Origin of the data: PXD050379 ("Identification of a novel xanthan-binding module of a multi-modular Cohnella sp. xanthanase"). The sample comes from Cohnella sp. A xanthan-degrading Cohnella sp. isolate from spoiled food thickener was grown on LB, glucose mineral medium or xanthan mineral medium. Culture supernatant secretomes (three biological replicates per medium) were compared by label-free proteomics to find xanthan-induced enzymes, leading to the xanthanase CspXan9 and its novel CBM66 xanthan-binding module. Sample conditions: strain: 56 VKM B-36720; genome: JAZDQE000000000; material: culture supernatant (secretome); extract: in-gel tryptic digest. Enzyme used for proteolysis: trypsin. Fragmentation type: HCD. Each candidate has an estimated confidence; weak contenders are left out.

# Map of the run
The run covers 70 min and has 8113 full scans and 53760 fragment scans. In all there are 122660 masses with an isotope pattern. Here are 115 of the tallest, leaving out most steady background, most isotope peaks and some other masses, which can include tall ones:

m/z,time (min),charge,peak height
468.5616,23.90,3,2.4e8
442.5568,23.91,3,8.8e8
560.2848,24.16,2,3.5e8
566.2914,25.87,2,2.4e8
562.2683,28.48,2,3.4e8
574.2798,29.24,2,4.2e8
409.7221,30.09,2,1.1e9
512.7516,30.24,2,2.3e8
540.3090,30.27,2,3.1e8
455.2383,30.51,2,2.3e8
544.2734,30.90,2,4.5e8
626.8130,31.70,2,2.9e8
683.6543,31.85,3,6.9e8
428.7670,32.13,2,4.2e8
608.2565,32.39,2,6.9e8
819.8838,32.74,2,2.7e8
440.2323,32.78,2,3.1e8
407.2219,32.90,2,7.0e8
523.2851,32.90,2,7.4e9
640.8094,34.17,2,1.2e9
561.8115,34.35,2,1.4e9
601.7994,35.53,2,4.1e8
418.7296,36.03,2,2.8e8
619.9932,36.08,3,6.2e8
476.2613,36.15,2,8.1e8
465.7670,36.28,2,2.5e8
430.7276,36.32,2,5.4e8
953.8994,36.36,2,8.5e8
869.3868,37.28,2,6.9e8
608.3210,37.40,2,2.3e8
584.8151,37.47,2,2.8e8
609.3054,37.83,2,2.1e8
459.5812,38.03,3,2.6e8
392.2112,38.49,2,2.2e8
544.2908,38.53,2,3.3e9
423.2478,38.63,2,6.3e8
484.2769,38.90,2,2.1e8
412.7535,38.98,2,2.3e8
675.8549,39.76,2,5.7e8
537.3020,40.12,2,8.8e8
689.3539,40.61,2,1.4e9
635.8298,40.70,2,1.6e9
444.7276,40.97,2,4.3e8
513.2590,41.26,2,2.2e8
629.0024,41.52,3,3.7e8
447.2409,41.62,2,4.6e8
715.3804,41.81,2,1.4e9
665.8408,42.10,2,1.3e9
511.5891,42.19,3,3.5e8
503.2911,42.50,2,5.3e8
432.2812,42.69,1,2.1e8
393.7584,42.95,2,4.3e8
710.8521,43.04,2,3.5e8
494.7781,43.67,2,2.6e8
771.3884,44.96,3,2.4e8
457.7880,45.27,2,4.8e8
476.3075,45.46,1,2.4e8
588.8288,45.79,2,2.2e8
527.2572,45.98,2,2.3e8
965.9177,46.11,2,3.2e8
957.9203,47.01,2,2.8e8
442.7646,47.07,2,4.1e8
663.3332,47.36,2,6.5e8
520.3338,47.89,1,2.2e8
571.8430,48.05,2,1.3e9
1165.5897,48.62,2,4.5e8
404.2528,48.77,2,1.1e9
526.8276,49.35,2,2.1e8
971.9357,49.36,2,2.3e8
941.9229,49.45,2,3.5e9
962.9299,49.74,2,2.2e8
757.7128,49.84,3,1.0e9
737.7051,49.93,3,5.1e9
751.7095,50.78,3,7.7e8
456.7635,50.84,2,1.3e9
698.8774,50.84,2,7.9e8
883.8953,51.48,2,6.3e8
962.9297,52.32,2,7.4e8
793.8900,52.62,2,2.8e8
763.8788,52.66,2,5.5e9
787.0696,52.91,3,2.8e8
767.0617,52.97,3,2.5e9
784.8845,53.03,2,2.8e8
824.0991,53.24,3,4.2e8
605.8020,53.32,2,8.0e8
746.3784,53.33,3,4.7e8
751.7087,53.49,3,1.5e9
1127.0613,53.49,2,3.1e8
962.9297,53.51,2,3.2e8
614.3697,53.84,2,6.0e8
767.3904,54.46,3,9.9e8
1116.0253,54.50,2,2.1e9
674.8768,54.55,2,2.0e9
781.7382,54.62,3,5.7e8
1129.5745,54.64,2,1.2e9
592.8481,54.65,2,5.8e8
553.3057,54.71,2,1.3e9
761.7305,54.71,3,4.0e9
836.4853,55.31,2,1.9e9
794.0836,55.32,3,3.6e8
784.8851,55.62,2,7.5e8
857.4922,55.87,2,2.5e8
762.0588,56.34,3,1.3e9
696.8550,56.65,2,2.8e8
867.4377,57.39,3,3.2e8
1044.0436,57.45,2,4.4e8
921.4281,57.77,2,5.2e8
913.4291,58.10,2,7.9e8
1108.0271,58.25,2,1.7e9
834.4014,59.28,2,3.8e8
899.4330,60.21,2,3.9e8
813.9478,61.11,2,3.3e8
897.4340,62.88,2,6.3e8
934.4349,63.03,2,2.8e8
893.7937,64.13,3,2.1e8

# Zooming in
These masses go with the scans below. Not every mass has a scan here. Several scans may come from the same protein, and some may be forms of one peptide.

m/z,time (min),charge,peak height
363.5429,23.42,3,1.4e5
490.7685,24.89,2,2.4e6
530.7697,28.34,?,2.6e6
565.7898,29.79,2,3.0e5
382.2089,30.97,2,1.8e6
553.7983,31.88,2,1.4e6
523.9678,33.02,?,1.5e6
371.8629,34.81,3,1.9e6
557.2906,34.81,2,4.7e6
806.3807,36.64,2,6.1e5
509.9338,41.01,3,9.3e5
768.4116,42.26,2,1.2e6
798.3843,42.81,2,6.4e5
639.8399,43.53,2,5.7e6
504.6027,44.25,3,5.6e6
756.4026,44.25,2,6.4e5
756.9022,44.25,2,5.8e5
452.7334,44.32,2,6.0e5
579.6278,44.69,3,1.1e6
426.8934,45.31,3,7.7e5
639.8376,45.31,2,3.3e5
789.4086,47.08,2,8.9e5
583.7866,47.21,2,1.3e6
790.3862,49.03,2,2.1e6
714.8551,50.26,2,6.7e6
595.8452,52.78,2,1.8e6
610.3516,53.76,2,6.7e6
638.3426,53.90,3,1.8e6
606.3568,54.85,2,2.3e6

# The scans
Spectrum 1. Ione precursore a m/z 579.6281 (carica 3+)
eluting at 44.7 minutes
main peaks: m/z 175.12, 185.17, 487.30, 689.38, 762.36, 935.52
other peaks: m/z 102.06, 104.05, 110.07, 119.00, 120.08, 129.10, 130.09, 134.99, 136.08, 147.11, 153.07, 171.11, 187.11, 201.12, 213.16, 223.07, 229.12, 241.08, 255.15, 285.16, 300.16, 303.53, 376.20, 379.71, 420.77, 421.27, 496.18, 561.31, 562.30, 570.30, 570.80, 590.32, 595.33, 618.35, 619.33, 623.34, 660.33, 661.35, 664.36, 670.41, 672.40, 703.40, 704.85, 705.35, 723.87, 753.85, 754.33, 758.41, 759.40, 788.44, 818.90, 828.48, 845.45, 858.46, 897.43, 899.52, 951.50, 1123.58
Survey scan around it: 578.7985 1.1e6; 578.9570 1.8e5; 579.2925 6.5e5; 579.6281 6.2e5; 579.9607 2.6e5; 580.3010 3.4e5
Fragment annotation:
| m/z | ion |
|---|---|
| 175.12 | y1 |
| 487.30 | y4 |
| 618.35 | y5 |
| 689.38 | y6 |
| 788.44 | y7 |
| 935.52 | y8 |
| 1123.58 | y10 |
| 562.30 | y10^2 |
| 704.85 | y13^2 |
| 762.36 | y14^2 |
| 818.90 | y15^2 |
| 213.16 | b2 |
| 753.85 | y14-NH3^2 |
| 185.17 | a2 |
| 171.11 | VA internal |
| 201.12 | ID-CO internal |
| 229.12 | ID internal |
| 104.05 | imm M |
| 120.08 | imm F |
| 705.35 | y13^2 13C |
Top hit: VIDGNNGMFVAMPSKR selected as M+1 (99%)
Protein: Putative septation protein SpoVG (spoVG, A0ABT6TRF4, Cohnella hashimotonis)

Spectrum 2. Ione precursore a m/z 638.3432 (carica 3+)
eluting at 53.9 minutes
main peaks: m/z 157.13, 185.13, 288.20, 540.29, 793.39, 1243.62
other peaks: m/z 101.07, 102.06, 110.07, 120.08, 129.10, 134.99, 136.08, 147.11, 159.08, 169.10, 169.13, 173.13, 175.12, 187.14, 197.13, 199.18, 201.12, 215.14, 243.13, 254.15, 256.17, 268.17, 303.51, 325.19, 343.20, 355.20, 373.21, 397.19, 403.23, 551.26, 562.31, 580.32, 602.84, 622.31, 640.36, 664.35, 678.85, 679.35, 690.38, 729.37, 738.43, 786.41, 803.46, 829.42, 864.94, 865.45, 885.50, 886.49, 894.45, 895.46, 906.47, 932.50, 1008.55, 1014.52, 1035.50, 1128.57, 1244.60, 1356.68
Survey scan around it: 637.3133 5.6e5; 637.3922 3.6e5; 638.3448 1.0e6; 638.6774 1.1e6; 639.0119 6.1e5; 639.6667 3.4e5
Fragment annotation:
| m/z | ion |
|---|---|
| 175.12 | y1 |
| 288.20 | y2 |
| 403.23 | y3 |
| 540.29 | y4 |
| 738.43 | y6 |
| 885.50 | y7 |
| 1128.57 | y9 |
| 1243.62 | y10 |
| 622.31 | y10^2 |
| 1356.68 | y11 |
| 678.85 | y11^2 |
| 729.37 | y12^2 |
| 829.42 | y14^2 |
| 864.94 | y15^2 |
| 185.13 | b2 |
| 256.17 | b3 |
| 343.20 | b4 |
| 325.19 | b4-H2O |
| 157.13 | a2 |
| 159.08 | AS internal |
| 173.13 | SI-CO internal |
| 187.14 | IT-CO internal |
| 197.13 | IT-H2O internal |
| 201.12 | SI internal |
| 215.14 | IT internal |
| 373.21 | ASIT internal |
| 102.06 | imm E |
| 110.07 | imm H |
| 120.08 | imm F |
| 679.35 | y11^2 13C |
Top hit: AIASITIDNEFVVHDIR (99%)
Protein: Putative septation protein SpoVG (spoVG, A0ABT6TRF4, Cohnella hashimotonis)

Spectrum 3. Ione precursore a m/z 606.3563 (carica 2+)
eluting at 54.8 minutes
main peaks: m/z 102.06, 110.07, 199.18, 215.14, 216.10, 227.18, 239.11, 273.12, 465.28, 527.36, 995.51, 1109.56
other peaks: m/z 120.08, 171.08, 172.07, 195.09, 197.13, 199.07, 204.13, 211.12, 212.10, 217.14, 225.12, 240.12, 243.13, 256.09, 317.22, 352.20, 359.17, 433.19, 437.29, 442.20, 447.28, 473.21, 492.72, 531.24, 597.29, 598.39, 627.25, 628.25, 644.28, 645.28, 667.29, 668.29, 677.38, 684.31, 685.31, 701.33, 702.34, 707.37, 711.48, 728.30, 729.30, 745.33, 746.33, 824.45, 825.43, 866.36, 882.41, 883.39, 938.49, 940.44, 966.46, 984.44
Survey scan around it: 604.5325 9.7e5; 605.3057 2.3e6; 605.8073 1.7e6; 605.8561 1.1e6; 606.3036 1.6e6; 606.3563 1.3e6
Fragment annotation:
| m/z | ion |
|---|---|
| 204.13 | y2 |
| 317.22 | y3 |
| 527.36 | y5 |
| 598.39 | y6 |
| 711.48 | y7 |
| 243.13 | b2 |
| 225.12 | b2-H2O |
| 102.06 | a1 |
| 215.14 | a2 |
Top hit: ELEQLAPLLGK selected as M+1 (80%)
Protein: a variant or close relative of 3-deoxy-7-phosphoheptulonate synthase (aroF, A0ABT6TCX7, Cohnella hashimotonis), if the peptide is right

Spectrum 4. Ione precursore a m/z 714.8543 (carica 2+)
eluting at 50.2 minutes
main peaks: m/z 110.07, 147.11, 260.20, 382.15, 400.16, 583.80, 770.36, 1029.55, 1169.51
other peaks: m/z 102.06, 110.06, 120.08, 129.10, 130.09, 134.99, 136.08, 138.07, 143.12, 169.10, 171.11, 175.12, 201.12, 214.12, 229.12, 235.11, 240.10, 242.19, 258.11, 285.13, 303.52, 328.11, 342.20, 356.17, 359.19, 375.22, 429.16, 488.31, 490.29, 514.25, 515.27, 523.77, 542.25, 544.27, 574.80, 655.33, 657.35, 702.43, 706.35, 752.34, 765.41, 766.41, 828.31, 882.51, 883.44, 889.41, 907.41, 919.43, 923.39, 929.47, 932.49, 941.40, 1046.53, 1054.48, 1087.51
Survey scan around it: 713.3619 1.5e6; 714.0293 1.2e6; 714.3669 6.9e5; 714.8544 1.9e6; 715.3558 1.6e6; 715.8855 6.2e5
Fragment annotation:
| m/z | ion |
|---|---|
| 147.11 | y1 |
| 375.22 | y3 |
| 488.31 | y4 |
| 702.43 | y6 |
| 932.49 | y8 |
| 1029.55 | y9 |
| 515.27 | y9^2 |
| 583.80 | y10^2 |
| 657.35 | y11^2 |
| 400.16 | b3 |
| 828.31 | b7 |
| 941.40 | b8 |
| 1054.48 | b9 |
| 129.10 | y1-H2O |
| 130.09 | y1-NH3 |
| 574.80 | y10-H2O^2 |
| 382.15 | b3-H2O |
| 923.39 | b8-H2O |
| 235.11 | a2 |
| 706.35 | prec-NH3^2 |
| 201.12 | EV-CO internal |
| 229.12 | EV internal |
| 285.13 | FH internal |
| 328.11 | PDD internal |
| 342.20 | IEV internal |
| 429.16 | PDDT internal |
| 542.25 | PDDTI internal |
| 655.33 | PDDTII internal |
| 102.06 | imm E |
| 110.07 | imm H |
| 120.08 | imm F |
Top hit: DFHPDDTIIEVK (99%)
Protein: 3-deoxy-7-phosphoheptulonate synthase (aroF, A0ABT6TCX7, Cohnella hashimotonis)

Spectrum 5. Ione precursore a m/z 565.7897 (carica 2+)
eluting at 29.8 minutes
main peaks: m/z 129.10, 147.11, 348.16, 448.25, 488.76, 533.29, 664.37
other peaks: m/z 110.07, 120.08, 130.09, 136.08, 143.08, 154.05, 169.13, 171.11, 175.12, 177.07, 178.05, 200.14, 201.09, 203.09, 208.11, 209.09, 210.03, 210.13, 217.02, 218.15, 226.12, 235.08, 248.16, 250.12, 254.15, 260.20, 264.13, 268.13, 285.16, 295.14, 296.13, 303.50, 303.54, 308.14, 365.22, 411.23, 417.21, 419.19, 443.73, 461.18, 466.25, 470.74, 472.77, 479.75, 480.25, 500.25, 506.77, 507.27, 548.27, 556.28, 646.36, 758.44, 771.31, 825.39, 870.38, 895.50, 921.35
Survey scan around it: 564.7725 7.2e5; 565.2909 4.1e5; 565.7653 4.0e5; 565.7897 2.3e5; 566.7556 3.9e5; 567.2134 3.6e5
Fragment annotation:
| m/z | ion |
|---|---|
| 147.11 | y1 |
| 260.20 | y2 |
| 758.44 | y7 |
| 895.50 | y8 |
| 448.25 | y8^2 |
| 235.08 | b2 |
| 771.31 | b7 |
| 870.38 | b8 |
| 129.10 | y1-H2O |
| 130.09 | y1-NH3 |
| 308.14 | b3-CH4SO |
| 533.29 | prec-CH4SO^2 |
| 556.28 | prec-H2O^2 |
| 110.07 | imm H |
Top hit: SM(+15.99)HGVENVIK selected as M+1 (99%)
Protein: 3-deoxy-7-phosphoheptulonate synthase (aroF, A0ABT6TCX7, Cohnella hashimotonis)

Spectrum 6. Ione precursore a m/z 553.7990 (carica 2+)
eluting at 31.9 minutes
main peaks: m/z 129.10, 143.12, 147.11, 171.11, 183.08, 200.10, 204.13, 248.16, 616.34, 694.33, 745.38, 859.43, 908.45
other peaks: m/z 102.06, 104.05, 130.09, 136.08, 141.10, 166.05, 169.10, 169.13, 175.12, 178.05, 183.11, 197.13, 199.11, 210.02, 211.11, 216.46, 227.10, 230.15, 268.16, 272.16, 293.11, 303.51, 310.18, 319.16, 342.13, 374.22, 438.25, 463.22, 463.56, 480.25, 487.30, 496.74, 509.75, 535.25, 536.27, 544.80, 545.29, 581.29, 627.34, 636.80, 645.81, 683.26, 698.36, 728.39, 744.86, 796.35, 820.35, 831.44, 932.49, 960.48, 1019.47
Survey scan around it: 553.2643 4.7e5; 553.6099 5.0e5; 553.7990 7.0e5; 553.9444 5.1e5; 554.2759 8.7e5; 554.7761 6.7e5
Fragment annotation:
| m/z | ion |
|---|---|
| 147.11 | y1 |
| 248.16 | y2 |
| 480.25 | y4 |
| 627.34 | b5 |
| 728.39 | b6 |
| 859.43 | b7 |
| 960.48 | b8 |
| 129.10 | y1-H2O |
| 130.09 | y1-NH3 |
| 230.15 | y2-H2O |
| 463.22 | y4-NH3 |
| 932.49 | y8-H2O |
| 831.44 | a7 |
| 544.80 | prec-H2O^2 |
| 545.29 | prec-NH3^2 |
| 102.06 | imm E |
| 104.05 | imm M |
Top hit: RELVETMTK (65%)
Protein: 3-deoxy-7-phosphoheptulonate synthase (aroF, A0ABT6TCX7, Cohnella hashimotonis), if the peptide is right
Further peaks fit a co-eluting peptide: AQYEEIAQR, charge 2, m/z 554.28; its peaks: y1 175.12, b2 200.10, y3 374.22, y4 487.30, y5 616.34, y6 745.38, y7 908.45

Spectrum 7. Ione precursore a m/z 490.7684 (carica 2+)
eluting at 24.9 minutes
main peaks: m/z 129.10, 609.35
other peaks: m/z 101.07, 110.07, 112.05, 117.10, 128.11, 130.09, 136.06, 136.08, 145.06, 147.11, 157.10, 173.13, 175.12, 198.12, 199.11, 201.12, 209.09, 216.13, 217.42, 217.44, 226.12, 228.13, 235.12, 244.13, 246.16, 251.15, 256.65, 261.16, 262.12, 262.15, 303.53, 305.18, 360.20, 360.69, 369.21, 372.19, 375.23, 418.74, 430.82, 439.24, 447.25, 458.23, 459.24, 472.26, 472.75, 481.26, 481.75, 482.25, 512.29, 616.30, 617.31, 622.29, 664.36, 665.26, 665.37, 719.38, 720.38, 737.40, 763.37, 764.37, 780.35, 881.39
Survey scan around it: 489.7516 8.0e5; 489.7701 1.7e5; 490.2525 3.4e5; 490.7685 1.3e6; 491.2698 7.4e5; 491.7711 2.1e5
Fragment annotation:
| m/z | ion |
|---|---|
| 175.12 | y1 |
| 262.15 | y2 |
| 375.23 | y3 |
| 512.29 | y4 |
| 256.65 | y4^2 |
| 609.35 | y5 |
| 305.18 | y5^2 |
| 737.40 | y6 |
| 369.21 | y6^2 |
| 418.74 | y7^2 |
| 447.25 | y8^2 |
| 145.06 | b2 |
| 244.13 | b3 |
| 372.19 | b4 |
| 719.38 | b7 |
| 720.38 | y6-NH3 |
| 360.69 | y6-NH3^2 |
| 226.12 | b3-H2O |
| 216.13 | a3 |
| 482.25 | prec-NH3^2 |
| 129.10 | GV-CO internal |
| 157.10 | GV internal |
| 173.13 | IS-CO internal |
| 201.12 | IS internal |
| 228.13 | VQ internal |
| 235.12 | PH internal |
| 251.15 | HI internal |
| 101.07 | imm Q |
| 110.07 | imm H |
Top hit: SGVQPHISR (99%)
Protein: 3-deoxy-7-phosphoheptulonate synthase (aroF, A0ABT6TCX7, Cohnella hashimotonis)

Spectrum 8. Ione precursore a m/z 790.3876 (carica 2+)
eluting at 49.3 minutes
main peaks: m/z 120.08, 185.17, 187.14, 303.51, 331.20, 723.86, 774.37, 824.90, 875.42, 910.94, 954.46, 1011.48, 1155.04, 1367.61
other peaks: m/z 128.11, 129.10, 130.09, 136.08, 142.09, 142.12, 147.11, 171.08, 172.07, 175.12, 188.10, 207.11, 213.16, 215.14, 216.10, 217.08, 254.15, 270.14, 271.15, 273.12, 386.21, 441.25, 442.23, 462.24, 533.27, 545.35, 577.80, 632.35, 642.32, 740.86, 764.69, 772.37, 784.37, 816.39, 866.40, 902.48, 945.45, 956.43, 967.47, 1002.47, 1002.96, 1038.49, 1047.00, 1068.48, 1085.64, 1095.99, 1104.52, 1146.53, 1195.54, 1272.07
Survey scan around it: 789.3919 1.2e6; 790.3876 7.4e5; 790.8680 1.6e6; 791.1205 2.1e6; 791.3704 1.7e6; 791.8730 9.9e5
Fragment annotation:
| m/z | ion |
|---|---|
| 147.11 | y1 |
| 331.20 | y3 |
| 462.24 | y4 |
| 533.27 | y5 |
| 632.35 | y6 |
| 967.47 | y9 |
| 1195.54 | y11 |
| 1367.61 | y13 |
| 740.86 | y14^2 |
| 213.16 | b2 |
| 129.10 | y1-H2O |
| 130.09 | y1-NH3 |
| 185.17 | a2 |
| 120.08 | imm F |
Top hit: VIDGNNGMFVAMPSK (99%)
Protein: Putative septation protein SpoVG (spoVG, A0ABT6TRF4, Cohnella hashimotonis)

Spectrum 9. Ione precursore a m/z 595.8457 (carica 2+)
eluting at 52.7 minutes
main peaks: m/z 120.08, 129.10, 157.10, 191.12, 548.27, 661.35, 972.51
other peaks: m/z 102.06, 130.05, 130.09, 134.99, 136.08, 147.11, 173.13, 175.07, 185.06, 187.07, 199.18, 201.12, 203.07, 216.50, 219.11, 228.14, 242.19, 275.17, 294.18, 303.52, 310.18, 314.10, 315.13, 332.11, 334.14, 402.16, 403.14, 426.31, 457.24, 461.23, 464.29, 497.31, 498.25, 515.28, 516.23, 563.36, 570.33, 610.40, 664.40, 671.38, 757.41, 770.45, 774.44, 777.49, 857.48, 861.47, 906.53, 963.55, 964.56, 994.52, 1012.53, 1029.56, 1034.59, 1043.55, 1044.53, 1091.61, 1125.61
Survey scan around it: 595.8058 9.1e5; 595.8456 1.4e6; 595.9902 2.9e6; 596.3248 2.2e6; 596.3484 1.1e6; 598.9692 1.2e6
Fragment annotation:
| m/z | ion |
|---|---|
| 147.11 | y1 |
| 294.18 | y2 |
| 464.29 | y4 |
| 563.36 | y5 |
| 664.40 | y6 |
| 777.49 | y7 |
| 963.55 | y9 |
| 1034.59 | y10 |
| 1091.61 | y11 |
| 157.10 | b2 |
| 228.14 | b3 |
| 130.09 | y1-NH3 |
| 129.10 | a2 |
| 315.13 | GAEG internal |
| 102.06 | imm E |
| 120.08 | imm F |
Top hit: VGAEGLTVAVFK (98%)
Protein: Thioredoxin family protein (KB449_04785, A0ABT6TBQ5, Cohnella hashimotonis)

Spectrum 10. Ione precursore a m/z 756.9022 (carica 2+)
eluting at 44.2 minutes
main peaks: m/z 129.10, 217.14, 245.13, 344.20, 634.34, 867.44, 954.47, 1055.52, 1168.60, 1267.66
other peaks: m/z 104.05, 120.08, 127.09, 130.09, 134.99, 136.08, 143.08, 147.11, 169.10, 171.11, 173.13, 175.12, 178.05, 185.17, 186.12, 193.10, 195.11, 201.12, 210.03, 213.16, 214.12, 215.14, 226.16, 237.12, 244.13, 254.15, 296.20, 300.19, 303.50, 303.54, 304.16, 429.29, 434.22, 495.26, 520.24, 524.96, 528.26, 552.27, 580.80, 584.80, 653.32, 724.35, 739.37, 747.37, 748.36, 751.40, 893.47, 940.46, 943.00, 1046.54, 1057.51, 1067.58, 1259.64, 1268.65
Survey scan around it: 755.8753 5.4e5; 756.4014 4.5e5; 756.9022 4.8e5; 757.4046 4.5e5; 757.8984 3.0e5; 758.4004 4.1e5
Fragment annotation:
| m/z | ion |
|---|---|
| 175.12 | y1 |
| 304.16 | y2 |
| 520.24 | y4 |
| 867.44 | y7 |
| 434.22 | y7^2 |
| 954.47 | y8 |
| 1055.52 | y9 |
| 528.26 | y9^2 |
| 1168.60 | y10 |
| 584.80 | y10^2 |
| 1267.66 | y11 |
| 634.34 | y11^2 |
| 245.13 | b2 |
| 344.20 | b3 |
| 217.14 | a2 |
| 173.13 | IS-CO internal |
| 185.17 | IV-CO internal |
| 201.12 | IS internal |
| 213.16 | IV internal |
| 215.14 | IT internal |
| 104.05 | imm M |
Top hit: MIVITSPHISEER selected as M+1 (99%)
Protein: 3-deoxy-7-phosphoheptulonate synthase (aroF, A0ABT6TCX7, Cohnella hashimotonis)

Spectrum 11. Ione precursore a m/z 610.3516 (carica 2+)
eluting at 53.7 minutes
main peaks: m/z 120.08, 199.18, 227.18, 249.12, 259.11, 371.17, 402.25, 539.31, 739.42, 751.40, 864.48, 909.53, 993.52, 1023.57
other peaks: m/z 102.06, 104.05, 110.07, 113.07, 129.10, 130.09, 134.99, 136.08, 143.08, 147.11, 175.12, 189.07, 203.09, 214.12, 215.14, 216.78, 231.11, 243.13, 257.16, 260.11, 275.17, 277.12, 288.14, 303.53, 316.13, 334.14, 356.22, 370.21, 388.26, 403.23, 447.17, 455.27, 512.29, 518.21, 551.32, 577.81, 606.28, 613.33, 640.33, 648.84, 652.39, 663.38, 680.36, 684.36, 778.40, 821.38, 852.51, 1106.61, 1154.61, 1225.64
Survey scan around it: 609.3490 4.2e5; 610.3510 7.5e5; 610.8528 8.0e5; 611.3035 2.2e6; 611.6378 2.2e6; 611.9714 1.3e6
Fragment annotation:
| m/z | ion |
|---|---|
| 147.11 | y1 |
| 275.17 | y2 |
| 388.26 | y3 |
| 551.32 | y4 |
| 680.36 | y5 |
| 751.40 | y6 |
| 864.48 | y7 |
| 993.52 | y8 |
| 1106.61 | y9 |
| 227.18 | b2 |
| 356.22 | b3 |
| 129.10 | y1-H2O |
| 130.09 | y1-NH3 |
| 257.16 | y2-H2O |
| 199.18 | a2 |
| 102.06 | imm E |
| 136.08 | imm Y |
Top hit: ILEIAEYIQK (99%)
Protein: 3-deoxy-7-phosphoheptulonate synthase (aroF, A0ABT6TCX7, Cohnella hashimotonis)

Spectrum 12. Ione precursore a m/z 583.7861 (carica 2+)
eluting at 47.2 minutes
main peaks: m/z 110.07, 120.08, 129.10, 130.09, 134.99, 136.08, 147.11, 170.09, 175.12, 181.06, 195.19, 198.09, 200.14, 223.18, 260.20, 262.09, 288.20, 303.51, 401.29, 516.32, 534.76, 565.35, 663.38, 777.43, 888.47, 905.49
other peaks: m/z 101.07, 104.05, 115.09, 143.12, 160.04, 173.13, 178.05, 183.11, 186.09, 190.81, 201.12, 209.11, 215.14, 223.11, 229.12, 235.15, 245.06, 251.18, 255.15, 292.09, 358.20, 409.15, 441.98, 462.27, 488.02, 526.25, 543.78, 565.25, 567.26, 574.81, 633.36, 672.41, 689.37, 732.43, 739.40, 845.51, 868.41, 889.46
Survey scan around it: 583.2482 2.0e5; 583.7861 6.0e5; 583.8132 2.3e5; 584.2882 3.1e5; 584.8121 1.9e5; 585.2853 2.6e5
Fragment annotation:
| m/z | ion |
|---|---|
| 175.12 | y1 |
| 288.20 | y2 |
| 401.29 | y3 |
| 516.32 | y4 |
| 663.38 | y5 |
| 777.43 | y6 |
| 905.49 | y7 |
| 262.09 | b2 |
| 198.09 | b2-CH4SO |
| 245.06 | b2-NH3 |
| 101.07 | imm Q |
| 104.05 | imm M |
| 120.08 | imm F |
Top hit: NM(+15.99)QNFDLLR (99%)
Protein: 3-deoxy-7-phosphoheptulonate synthase (aroF, A0ABT6TCX7, Cohnella hashimotonis)

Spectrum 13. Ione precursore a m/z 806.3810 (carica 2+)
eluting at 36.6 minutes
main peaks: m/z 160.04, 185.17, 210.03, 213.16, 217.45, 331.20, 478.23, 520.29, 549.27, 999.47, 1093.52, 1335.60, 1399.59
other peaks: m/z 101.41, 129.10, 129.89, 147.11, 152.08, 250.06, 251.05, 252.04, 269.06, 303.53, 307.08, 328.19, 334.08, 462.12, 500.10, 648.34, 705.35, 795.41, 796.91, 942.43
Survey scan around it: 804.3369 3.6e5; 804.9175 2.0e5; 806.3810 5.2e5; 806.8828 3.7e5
Against scan 8, the neutral mass is about 31.99 Da heavier. Recurring here: that scan's b2, y1 and y3. Moved by the same mass: that scan's y9 to 999.47, y13 to 1399.59.
Fragment annotation:
| m/z | ion |
|---|---|
| 147.11 | y1 |
| 331.20 | y3 |
| 478.23 | y4 |
| 549.27 | y5 |
| 648.34 | y6 |
| 795.41 | y7 |
| 942.43 | y8 |
| 999.47 | y9 |
| 1399.59 | y13 |
| 213.16 | b2 |
| 328.19 | b3 |
| 129.10 | y1-H2O |
| 1335.60 | y13-CH4SO |
| 185.17 | a2 |
Top hit: VIDGNNGM(+15.99)FVAM(+15.99)PSK (99%)
Protein: Putative septation protein SpoVG (spoVG, A0ABT6TRF4, Cohnella hashimotonis)

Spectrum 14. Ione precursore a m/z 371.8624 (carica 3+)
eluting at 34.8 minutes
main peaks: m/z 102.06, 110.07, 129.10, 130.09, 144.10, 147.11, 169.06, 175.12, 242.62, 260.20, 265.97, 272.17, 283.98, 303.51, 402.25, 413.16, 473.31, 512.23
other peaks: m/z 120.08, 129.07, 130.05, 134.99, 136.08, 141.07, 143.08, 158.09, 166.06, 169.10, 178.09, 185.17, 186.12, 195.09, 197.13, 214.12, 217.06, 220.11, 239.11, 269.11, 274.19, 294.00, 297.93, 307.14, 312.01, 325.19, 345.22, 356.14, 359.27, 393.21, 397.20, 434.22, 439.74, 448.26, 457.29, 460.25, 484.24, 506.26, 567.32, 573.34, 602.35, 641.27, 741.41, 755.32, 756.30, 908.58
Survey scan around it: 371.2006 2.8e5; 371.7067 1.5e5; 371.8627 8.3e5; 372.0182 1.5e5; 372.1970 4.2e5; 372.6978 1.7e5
Fragment annotation:
| m/z | ion |
|---|---|
| 147.11 | y1 |
| 260.20 | y2 |
| 359.27 | y3 |
| 473.31 | y4 |
| 602.35 | y5 |
| 448.26 | y8^2 |
| 356.14 | b3 |
| 413.16 | b4 |
| 512.23 | b5 |
| 641.27 | b6 |
| 755.32 | b7 |
| 484.24 | b9^2 |
| 129.10 | y1-H2O |
| 130.09 | y1-NH3 |
| 741.41 | y7-NH3 |
| 439.74 | y8-NH3^2 |
| 102.06 | imm E |
| 110.07 | imm H |
Top hit: SMHGVENVIK (99%)
Protein: 3-deoxy-7-phosphoheptulonate synthase (aroF, A0ABT6TCX7, Cohnella hashimotonis)

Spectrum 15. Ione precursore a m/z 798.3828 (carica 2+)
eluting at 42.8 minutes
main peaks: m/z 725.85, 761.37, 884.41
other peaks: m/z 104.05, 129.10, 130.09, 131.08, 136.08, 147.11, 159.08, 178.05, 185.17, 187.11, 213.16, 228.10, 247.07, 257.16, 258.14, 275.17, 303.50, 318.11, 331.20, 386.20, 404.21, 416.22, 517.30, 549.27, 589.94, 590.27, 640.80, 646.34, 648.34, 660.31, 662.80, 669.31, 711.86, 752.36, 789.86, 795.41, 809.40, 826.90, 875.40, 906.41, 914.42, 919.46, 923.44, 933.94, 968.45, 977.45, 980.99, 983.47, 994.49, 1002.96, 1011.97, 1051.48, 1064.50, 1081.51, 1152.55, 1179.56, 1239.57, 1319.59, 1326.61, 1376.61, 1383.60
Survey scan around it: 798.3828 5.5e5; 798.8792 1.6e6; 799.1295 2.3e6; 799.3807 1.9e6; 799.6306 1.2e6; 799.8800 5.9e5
Relative to scan 13, the neutral mass is about 16.00 Da lighter. The peaks in common include scan 13's b2, y1, y3, y5, y6 and y7. Shifted by that mass: scan 13's y9 to 983.47, y13 to 1383.60.
Fragment annotation:
| m/z | ion |
|---|---|
| 147.11 | y1 |
| 331.20 | y3 |
| 549.27 | y5 |
| 648.34 | y6 |
| 795.41 | y7 |
| 983.47 | y9 |
| 1383.60 | y13 |
| 213.16 | b2 |
| 129.10 | y1-H2O |
| 130.09 | y1-NH3 |
| 919.46 | y9-CH4SO |
| 185.17 | a2 |
| 789.86 | prec-NH3^2 |
| 104.05 | imm M |
Top hit: VIDGNNGMFVAM(+15.99)PSK (99%)
Protein: Putative septation protein SpoVG (spoVG, A0ABT6TRF4, Cohnella hashimotonis)
Further peaks fit a co-eluting peptide: TSARPGQSEHQTGLAMDVSSASANYELEQK, charge 4, m/z 798.88; its peaks: y2 275.17, y3 404.21, b4 416.22, y4 517.30, y5 646.34, y6 809.40, y7 923.44, y8 994.49, y9 1081.51, y10 1152.55, b11 1179.56, y12 1326.61

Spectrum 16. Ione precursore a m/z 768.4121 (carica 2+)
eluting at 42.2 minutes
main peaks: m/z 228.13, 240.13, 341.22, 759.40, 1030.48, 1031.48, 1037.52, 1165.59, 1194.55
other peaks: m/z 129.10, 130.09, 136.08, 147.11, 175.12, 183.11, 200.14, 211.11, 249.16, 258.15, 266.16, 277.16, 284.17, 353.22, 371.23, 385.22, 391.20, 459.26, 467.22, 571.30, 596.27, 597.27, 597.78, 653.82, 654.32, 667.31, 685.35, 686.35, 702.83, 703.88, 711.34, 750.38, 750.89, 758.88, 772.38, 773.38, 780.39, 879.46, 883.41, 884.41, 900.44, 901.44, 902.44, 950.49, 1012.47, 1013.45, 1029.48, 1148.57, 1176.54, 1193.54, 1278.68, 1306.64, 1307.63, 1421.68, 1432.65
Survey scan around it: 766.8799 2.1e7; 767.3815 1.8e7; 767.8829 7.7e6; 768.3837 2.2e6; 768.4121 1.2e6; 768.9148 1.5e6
Fragment annotation:
| m/z | ion |
|---|---|
| 175.12 | y1 |
| 467.22 | y3 |
| 596.27 | y4 |
| 667.31 | y5 |
| 780.39 | y6 |
| 879.46 | y7 |
| 950.49 | y8 |
| 1037.52 | y9 |
| 1165.59 | y10 |
| 1278.68 | y11 |
| 703.88 | y12^2 |
| 258.15 | b2 |
| 371.23 | b3 |
| 1148.57 | y10-NH3 |
| 240.13 | b2-H2O |
| 353.22 | b3-H2O |
| 759.40 | prec-H2O^2 |
| 136.08 | imm Y |
Top hit: EKIQSAVLAEYER (99%)
Protein: Putative septation protein SpoVG (spoVG, A0ABT6TRF4, Cohnella hashimotonis)

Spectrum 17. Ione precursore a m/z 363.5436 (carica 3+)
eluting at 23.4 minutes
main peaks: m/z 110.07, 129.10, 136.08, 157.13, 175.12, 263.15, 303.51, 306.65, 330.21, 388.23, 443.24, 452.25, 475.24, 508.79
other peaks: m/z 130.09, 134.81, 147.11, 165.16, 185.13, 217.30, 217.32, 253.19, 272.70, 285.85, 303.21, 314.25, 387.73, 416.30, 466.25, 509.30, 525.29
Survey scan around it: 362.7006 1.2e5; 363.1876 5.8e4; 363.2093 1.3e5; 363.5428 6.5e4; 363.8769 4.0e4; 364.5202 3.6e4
Fragment annotation:
| m/z | ion |
|---|---|
| 175.12 | y1 |
| 303.21 | y2 |
| 416.30 | y3 |
| 272.70 | y4^2 |
| 330.21 | y5^2 |
| 387.73 | y6^2 |
| 452.25 | y7^2 |
| 508.79 | y8^2 |
| 185.13 | b2 |
| 443.24 | y7-H2O^2 |
| 157.13 | a2 |
| 388.23 | y6^2 13C |
Top hit: ALEDDKIKR selected as M+1 (99%)
Protein: ABC transporter substrate-binding protein (KB449_03590, A0ABT6TB83, Cohnella hashimotonis)

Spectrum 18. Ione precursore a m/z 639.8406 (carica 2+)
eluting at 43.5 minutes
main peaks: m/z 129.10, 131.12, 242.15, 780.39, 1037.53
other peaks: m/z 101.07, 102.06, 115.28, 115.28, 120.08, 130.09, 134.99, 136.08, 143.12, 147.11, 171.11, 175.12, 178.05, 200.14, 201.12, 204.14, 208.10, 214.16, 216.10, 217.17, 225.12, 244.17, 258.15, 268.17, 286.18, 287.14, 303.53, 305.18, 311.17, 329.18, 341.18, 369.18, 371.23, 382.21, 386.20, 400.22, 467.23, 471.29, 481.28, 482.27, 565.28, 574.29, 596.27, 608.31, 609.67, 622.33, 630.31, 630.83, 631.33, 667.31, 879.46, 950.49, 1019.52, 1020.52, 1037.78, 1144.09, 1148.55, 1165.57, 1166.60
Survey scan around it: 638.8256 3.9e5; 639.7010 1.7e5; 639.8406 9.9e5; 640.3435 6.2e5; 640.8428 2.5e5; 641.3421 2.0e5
Relative to scan 16, this peptide measures about 257.14 Da lighter. Recurring here: scan 16's y1, y3, y4, y5, y6, y7, y8 and y9.
Fragment annotation:
| m/z | ion |
|---|---|
| 175.12 | y1 |
| 467.23 | y3 |
| 596.27 | y4 |
| 667.31 | y5 |
| 780.39 | y6 |
| 879.46 | y7 |
| 950.49 | y8 |
| 1037.53 | y9 |
| 242.15 | b2 |
| 329.18 | b3 |
| 400.22 | b4 |
| 287.14 | y2-NH3 |
| 1019.52 | y9-H2O |
| 1148.55 | y10-NH3 |
| 574.29 | y10-H2O^2 |
| 225.12 | b2-NH3 |
| 311.17 | b3-H2O |
| 382.21 | b4-H2O |
| 481.28 | b5-H2O |
| 214.16 | a2 |
| 630.83 | prec-H2O^2 |
| 631.33 | prec-NH3^2 |
| 143.12 | AV-CO internal |
| 171.11 | AV internal |
| 216.10 | QS internal |
| 258.15 | SAV internal |
| 371.23 | SAVL internal |
| 386.20 | QSAV internal |
| 101.07 | imm Q |
| 102.06 | imm E |
| 136.08 | imm Y |
| 1020.52 | y9-H2O 13C |
Top hit: IQSAVLAEYER (99%)
Protein: Putative septation protein SpoVG (spoVG, A0ABT6TRF4, Cohnella hashimotonis)

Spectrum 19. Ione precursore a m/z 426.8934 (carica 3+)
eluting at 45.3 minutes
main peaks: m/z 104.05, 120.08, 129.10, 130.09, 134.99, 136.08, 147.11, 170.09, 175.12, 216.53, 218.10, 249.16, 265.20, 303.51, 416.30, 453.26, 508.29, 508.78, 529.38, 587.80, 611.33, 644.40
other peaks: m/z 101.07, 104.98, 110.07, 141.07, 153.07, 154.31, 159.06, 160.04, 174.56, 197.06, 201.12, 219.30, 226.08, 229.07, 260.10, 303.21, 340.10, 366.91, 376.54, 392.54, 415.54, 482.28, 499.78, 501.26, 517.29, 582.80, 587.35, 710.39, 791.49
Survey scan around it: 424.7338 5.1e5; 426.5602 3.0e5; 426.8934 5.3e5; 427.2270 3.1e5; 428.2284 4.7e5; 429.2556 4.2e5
Fragment annotation:
| m/z | ion |
|---|---|
| 147.11 | y1 |
| 303.21 | y2 |
| 416.30 | y3 |
| 529.38 | y4 |
| 265.20 | y4^2 |
| 644.40 | y5 |
| 791.49 | y6 |
| 453.26 | y7^2 |
| 517.29 | y8^2 |
| 582.80 | y9^2 |
| 129.10 | y1-H2O |
| 130.09 | y1-NH3 |
| 508.29 | y8-H2O^2 |
| 508.78 | y8-NH3^2 |
| 229.07 | b2-NH3 |
| 218.10 | a2 |
| 260.10 | MQ internal |
| 101.07 | imm Q |
| 104.05 | imm M |
| 120.08 | imm F |
Top hit: NMQNFDLLRK (99%)
Protein: 3-deoxy-7-phosphoheptulonate synthase (aroF, A0ABT6TCX7, Cohnella hashimotonis)

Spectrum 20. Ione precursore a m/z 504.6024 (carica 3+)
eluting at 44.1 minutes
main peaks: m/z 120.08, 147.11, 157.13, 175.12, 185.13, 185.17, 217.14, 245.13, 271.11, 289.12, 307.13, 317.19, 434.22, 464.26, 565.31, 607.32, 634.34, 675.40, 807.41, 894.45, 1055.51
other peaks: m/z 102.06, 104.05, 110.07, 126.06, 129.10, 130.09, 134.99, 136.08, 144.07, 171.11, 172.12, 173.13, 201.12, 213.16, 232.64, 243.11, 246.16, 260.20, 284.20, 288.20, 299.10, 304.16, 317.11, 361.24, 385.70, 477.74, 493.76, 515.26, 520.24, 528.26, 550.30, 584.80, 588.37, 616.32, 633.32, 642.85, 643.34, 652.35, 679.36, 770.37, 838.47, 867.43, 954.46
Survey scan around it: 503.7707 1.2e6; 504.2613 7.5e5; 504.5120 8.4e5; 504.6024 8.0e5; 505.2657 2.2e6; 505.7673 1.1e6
Fragment annotation:
| m/z | ion |
|---|---|
| 175.12 | y1 |
| 304.16 | y2 |
| 520.24 | y4 |
| 633.32 | y5 |
| 770.37 | y6 |
| 385.70 | y6^2 |
| 867.43 | y7 |
| 434.22 | y7^2 |
| 954.46 | y8 |
| 477.74 | y8^2 |
| 1055.51 | y9 |
| 528.26 | y9^2 |
| 584.80 | y10^2 |
| 634.34 | y11^2 |
| 245.13 | b2 |
| 217.14 | a2 |
| 102.06 | imm E |
| 104.05 | imm M |
| 110.07 | imm H |
Top hit: MIVITSPHISEER (99%)
Protein: 3-deoxy-7-phosphoheptulonate synthase (aroF, A0ABT6TCX7, Cohnella hashimotonis)

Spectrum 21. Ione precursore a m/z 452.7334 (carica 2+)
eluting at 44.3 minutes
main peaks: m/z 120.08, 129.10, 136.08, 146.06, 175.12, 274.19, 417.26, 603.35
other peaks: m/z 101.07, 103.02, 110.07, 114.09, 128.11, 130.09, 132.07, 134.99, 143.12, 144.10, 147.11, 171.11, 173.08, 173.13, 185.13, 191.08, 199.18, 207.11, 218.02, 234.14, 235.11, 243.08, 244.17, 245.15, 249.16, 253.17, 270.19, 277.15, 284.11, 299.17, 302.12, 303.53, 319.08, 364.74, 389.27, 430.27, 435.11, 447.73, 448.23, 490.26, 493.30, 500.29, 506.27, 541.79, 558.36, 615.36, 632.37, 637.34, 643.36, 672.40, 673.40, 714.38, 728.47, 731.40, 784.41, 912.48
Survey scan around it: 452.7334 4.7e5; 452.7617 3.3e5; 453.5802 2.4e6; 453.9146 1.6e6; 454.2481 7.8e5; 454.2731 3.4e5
Fragment annotation:
| m/z | ion |
|---|---|
| 175.12 | y1 |
| 274.19 | y2 |
| 490.26 | y4 |
| 603.35 | y5 |
| 731.40 | y6 |
| 302.12 | b2 |
| 714.38 | y6-NH3 |
| 284.11 | b2-H2O |
| 146.06 | a1 |
| 101.07 | imm Q |
Top hit: (+42.01)-MQITDVR (98%)
Protein: Putative septation protein SpoVG (spoVG, A0ABT6TRF4, Cohnella hashimotonis)

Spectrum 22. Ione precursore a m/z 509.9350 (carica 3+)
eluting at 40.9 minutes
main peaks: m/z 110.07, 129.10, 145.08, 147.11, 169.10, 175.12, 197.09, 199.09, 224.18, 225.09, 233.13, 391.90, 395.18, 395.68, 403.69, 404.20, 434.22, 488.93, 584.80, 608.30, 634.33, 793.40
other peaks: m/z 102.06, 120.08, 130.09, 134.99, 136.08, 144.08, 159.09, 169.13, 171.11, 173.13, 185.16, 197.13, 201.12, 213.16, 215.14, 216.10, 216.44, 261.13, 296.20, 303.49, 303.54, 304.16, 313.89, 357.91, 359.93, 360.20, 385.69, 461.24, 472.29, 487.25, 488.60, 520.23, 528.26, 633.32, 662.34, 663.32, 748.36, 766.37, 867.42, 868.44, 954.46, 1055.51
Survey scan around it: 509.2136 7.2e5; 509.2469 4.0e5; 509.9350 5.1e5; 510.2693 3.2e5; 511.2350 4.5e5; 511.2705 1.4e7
Relative to scan 20, the neutral mass is about 16.00 Da heavier. The peaks in common include that scan's y6^2, y7, y7^2, y8, y9, y9^2, y10^2 and y11^2. Moved by the same mass: scan 20's b2 to 261.13.
Fragment annotation:
| m/z | ion |
|---|---|
| 175.12 | y1 |
| 304.16 | y2 |
| 520.23 | y4 |
| 633.32 | y5 |
| 385.69 | y6^2 |
| 867.42 | y7 |
| 434.22 | y7^2 |
| 954.46 | y8 |
| 1055.51 | y9 |
| 528.26 | y9^2 |
| 584.80 | y10^2 |
| 634.33 | y11^2 |
| 261.13 | b2 |
| 360.20 | b3 |
| 197.13 | b2-CH4SO |
| 296.20 | b3-CH4SO |
| 233.13 | a2 |
| 488.60 | prec-CH4SO^3 |
| 102.06 | imm E |
| 110.07 | imm H |
| 488.93 | prec-CH4SO^3 13C |
Top hit: M(+15.99)IVITSPHISEER (99%)
Protein: 3-deoxy-7-phosphoheptulonate synthase (aroF, A0ABT6TCX7, Cohnella hashimotonis)

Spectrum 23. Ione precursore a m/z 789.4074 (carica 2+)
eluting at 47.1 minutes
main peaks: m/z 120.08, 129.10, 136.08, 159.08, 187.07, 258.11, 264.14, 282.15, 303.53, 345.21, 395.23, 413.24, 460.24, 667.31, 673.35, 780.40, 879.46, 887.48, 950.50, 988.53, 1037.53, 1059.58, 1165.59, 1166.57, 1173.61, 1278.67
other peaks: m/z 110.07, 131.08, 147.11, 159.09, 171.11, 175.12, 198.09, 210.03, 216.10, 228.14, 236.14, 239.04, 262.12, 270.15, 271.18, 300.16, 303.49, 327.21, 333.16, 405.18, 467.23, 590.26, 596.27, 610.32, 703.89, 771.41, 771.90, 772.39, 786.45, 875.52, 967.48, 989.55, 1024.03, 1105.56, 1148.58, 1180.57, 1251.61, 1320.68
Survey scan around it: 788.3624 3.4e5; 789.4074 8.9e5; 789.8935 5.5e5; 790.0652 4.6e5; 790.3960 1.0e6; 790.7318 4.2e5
Compared with scan 16, the neutral mass is about 41.99 Da heavier. The peaks in common include that scan's y5, y6, y7, y8, y9, y10, y11 and y12^2.
Fragment annotation:
| m/z | ion |
|---|---|
| 175.12 | y1 |
| 467.23 | y3 |
| 596.27 | y4 |
| 667.31 | y5 |
| 780.40 | y6 |
| 879.46 | y7 |
| 950.50 | y8 |
| 1037.53 | y9 |
| 1165.59 | y10 |
| 1278.67 | y11 |
| 703.89 | y12^2 |
| 300.16 | b2 |
| 413.24 | b3 |
| 1148.58 | y10-NH3 |
| 282.15 | b2-H2O |
| 395.23 | b3-H2O |
| 610.32 | b5-H2O |
| 136.08 | imm Y |
Top hit: (+42.01)-EKIQSAVLAEYER (85%)
Protein: Putative septation protein SpoVG (spoVG, A0ABT6TRF4, Cohnella hashimotonis)

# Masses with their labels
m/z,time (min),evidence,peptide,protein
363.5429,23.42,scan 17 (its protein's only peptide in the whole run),ALEDDKIKR selected as M+1,ABC transporter substrate-binding protein (A0ABT6TB83) (rests on one peptide)
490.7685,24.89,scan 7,SGVQPHISR,aroF
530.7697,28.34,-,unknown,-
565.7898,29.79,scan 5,SM(+15.99)HGVENVIK selected as M+1,aroF
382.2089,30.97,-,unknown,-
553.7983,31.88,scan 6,RELVETMTK (uncertain),"aroF, if the peptide is right"
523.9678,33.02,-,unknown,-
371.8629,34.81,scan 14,SMHGVENVIK,aroF
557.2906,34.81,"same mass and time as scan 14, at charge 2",SMHGVENVIK,aroF
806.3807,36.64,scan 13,VIDGNNGM(+15.99)FVAM(+15.99)PSK,spoVG
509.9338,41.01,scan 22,M(+15.99)IVITSPHISEER,aroF
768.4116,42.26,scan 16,EKIQSAVLAEYER,spoVG
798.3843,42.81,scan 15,VIDGNNGMFVAM(+15.99)PSK,spoVG
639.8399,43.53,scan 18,IQSAVLAEYER,spoVG
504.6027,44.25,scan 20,MIVITSPHISEER,aroF
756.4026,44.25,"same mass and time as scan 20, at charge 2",MIVITSPHISEER,aroF
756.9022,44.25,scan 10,MIVITSPHISEER selected as M+1,aroF
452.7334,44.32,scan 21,(+42.01)-MQITDVR,spoVG
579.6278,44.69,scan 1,VIDGNNGMFVAMPSKR selected as M+1,spoVG
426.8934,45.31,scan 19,NMQNFDLLRK,aroF
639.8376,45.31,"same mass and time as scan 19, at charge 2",NMQNFDLLRK,aroF
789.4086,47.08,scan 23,(+42.01)-EKIQSAVLAEYER,spoVG
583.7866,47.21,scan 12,NM(+15.99)QNFDLLR,aroF
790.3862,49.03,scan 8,VIDGNNGMFVAMPSK,spoVG
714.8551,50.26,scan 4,DFHPDDTIIEVK,aroF
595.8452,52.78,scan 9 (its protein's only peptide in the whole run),VGAEGLTVAVFK,Thioredoxin family protein (A0ABT6TBQ5) (rests on one peptide)
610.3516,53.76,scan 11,ILEIAEYIQK,aroF
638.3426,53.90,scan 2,AIASITIDNEFVVHDIR,spoVG
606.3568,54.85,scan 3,ELEQLAPLLGK selected as M+1 (uncertain),"a variant or close relative of aroF, if the peptide is right"

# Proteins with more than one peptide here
- Scans 1, 2, 8, 13, 15, 16, 18, 21 and 23: 6 peptides of Putative septation protein SpoVG (spoVG, A0ABT6TRF4, Cohnella hashimotonis). These scans cover residues 1-7, 19-51 and 70-82 of its 95 residues.
- Scans 4, 5, 7, 10, 11, 12, 14, 19, 20 and 22: 7 peptides of 3-deoxy-7-phosphoheptulonate synthase (aroF, A0ABT6TCX7, Cohnella hashimotonis). These scans cover residues 1-32, 55-64, 75-86 and 187-196 of its 353 residues. Scans 3 and 6 may belong here too.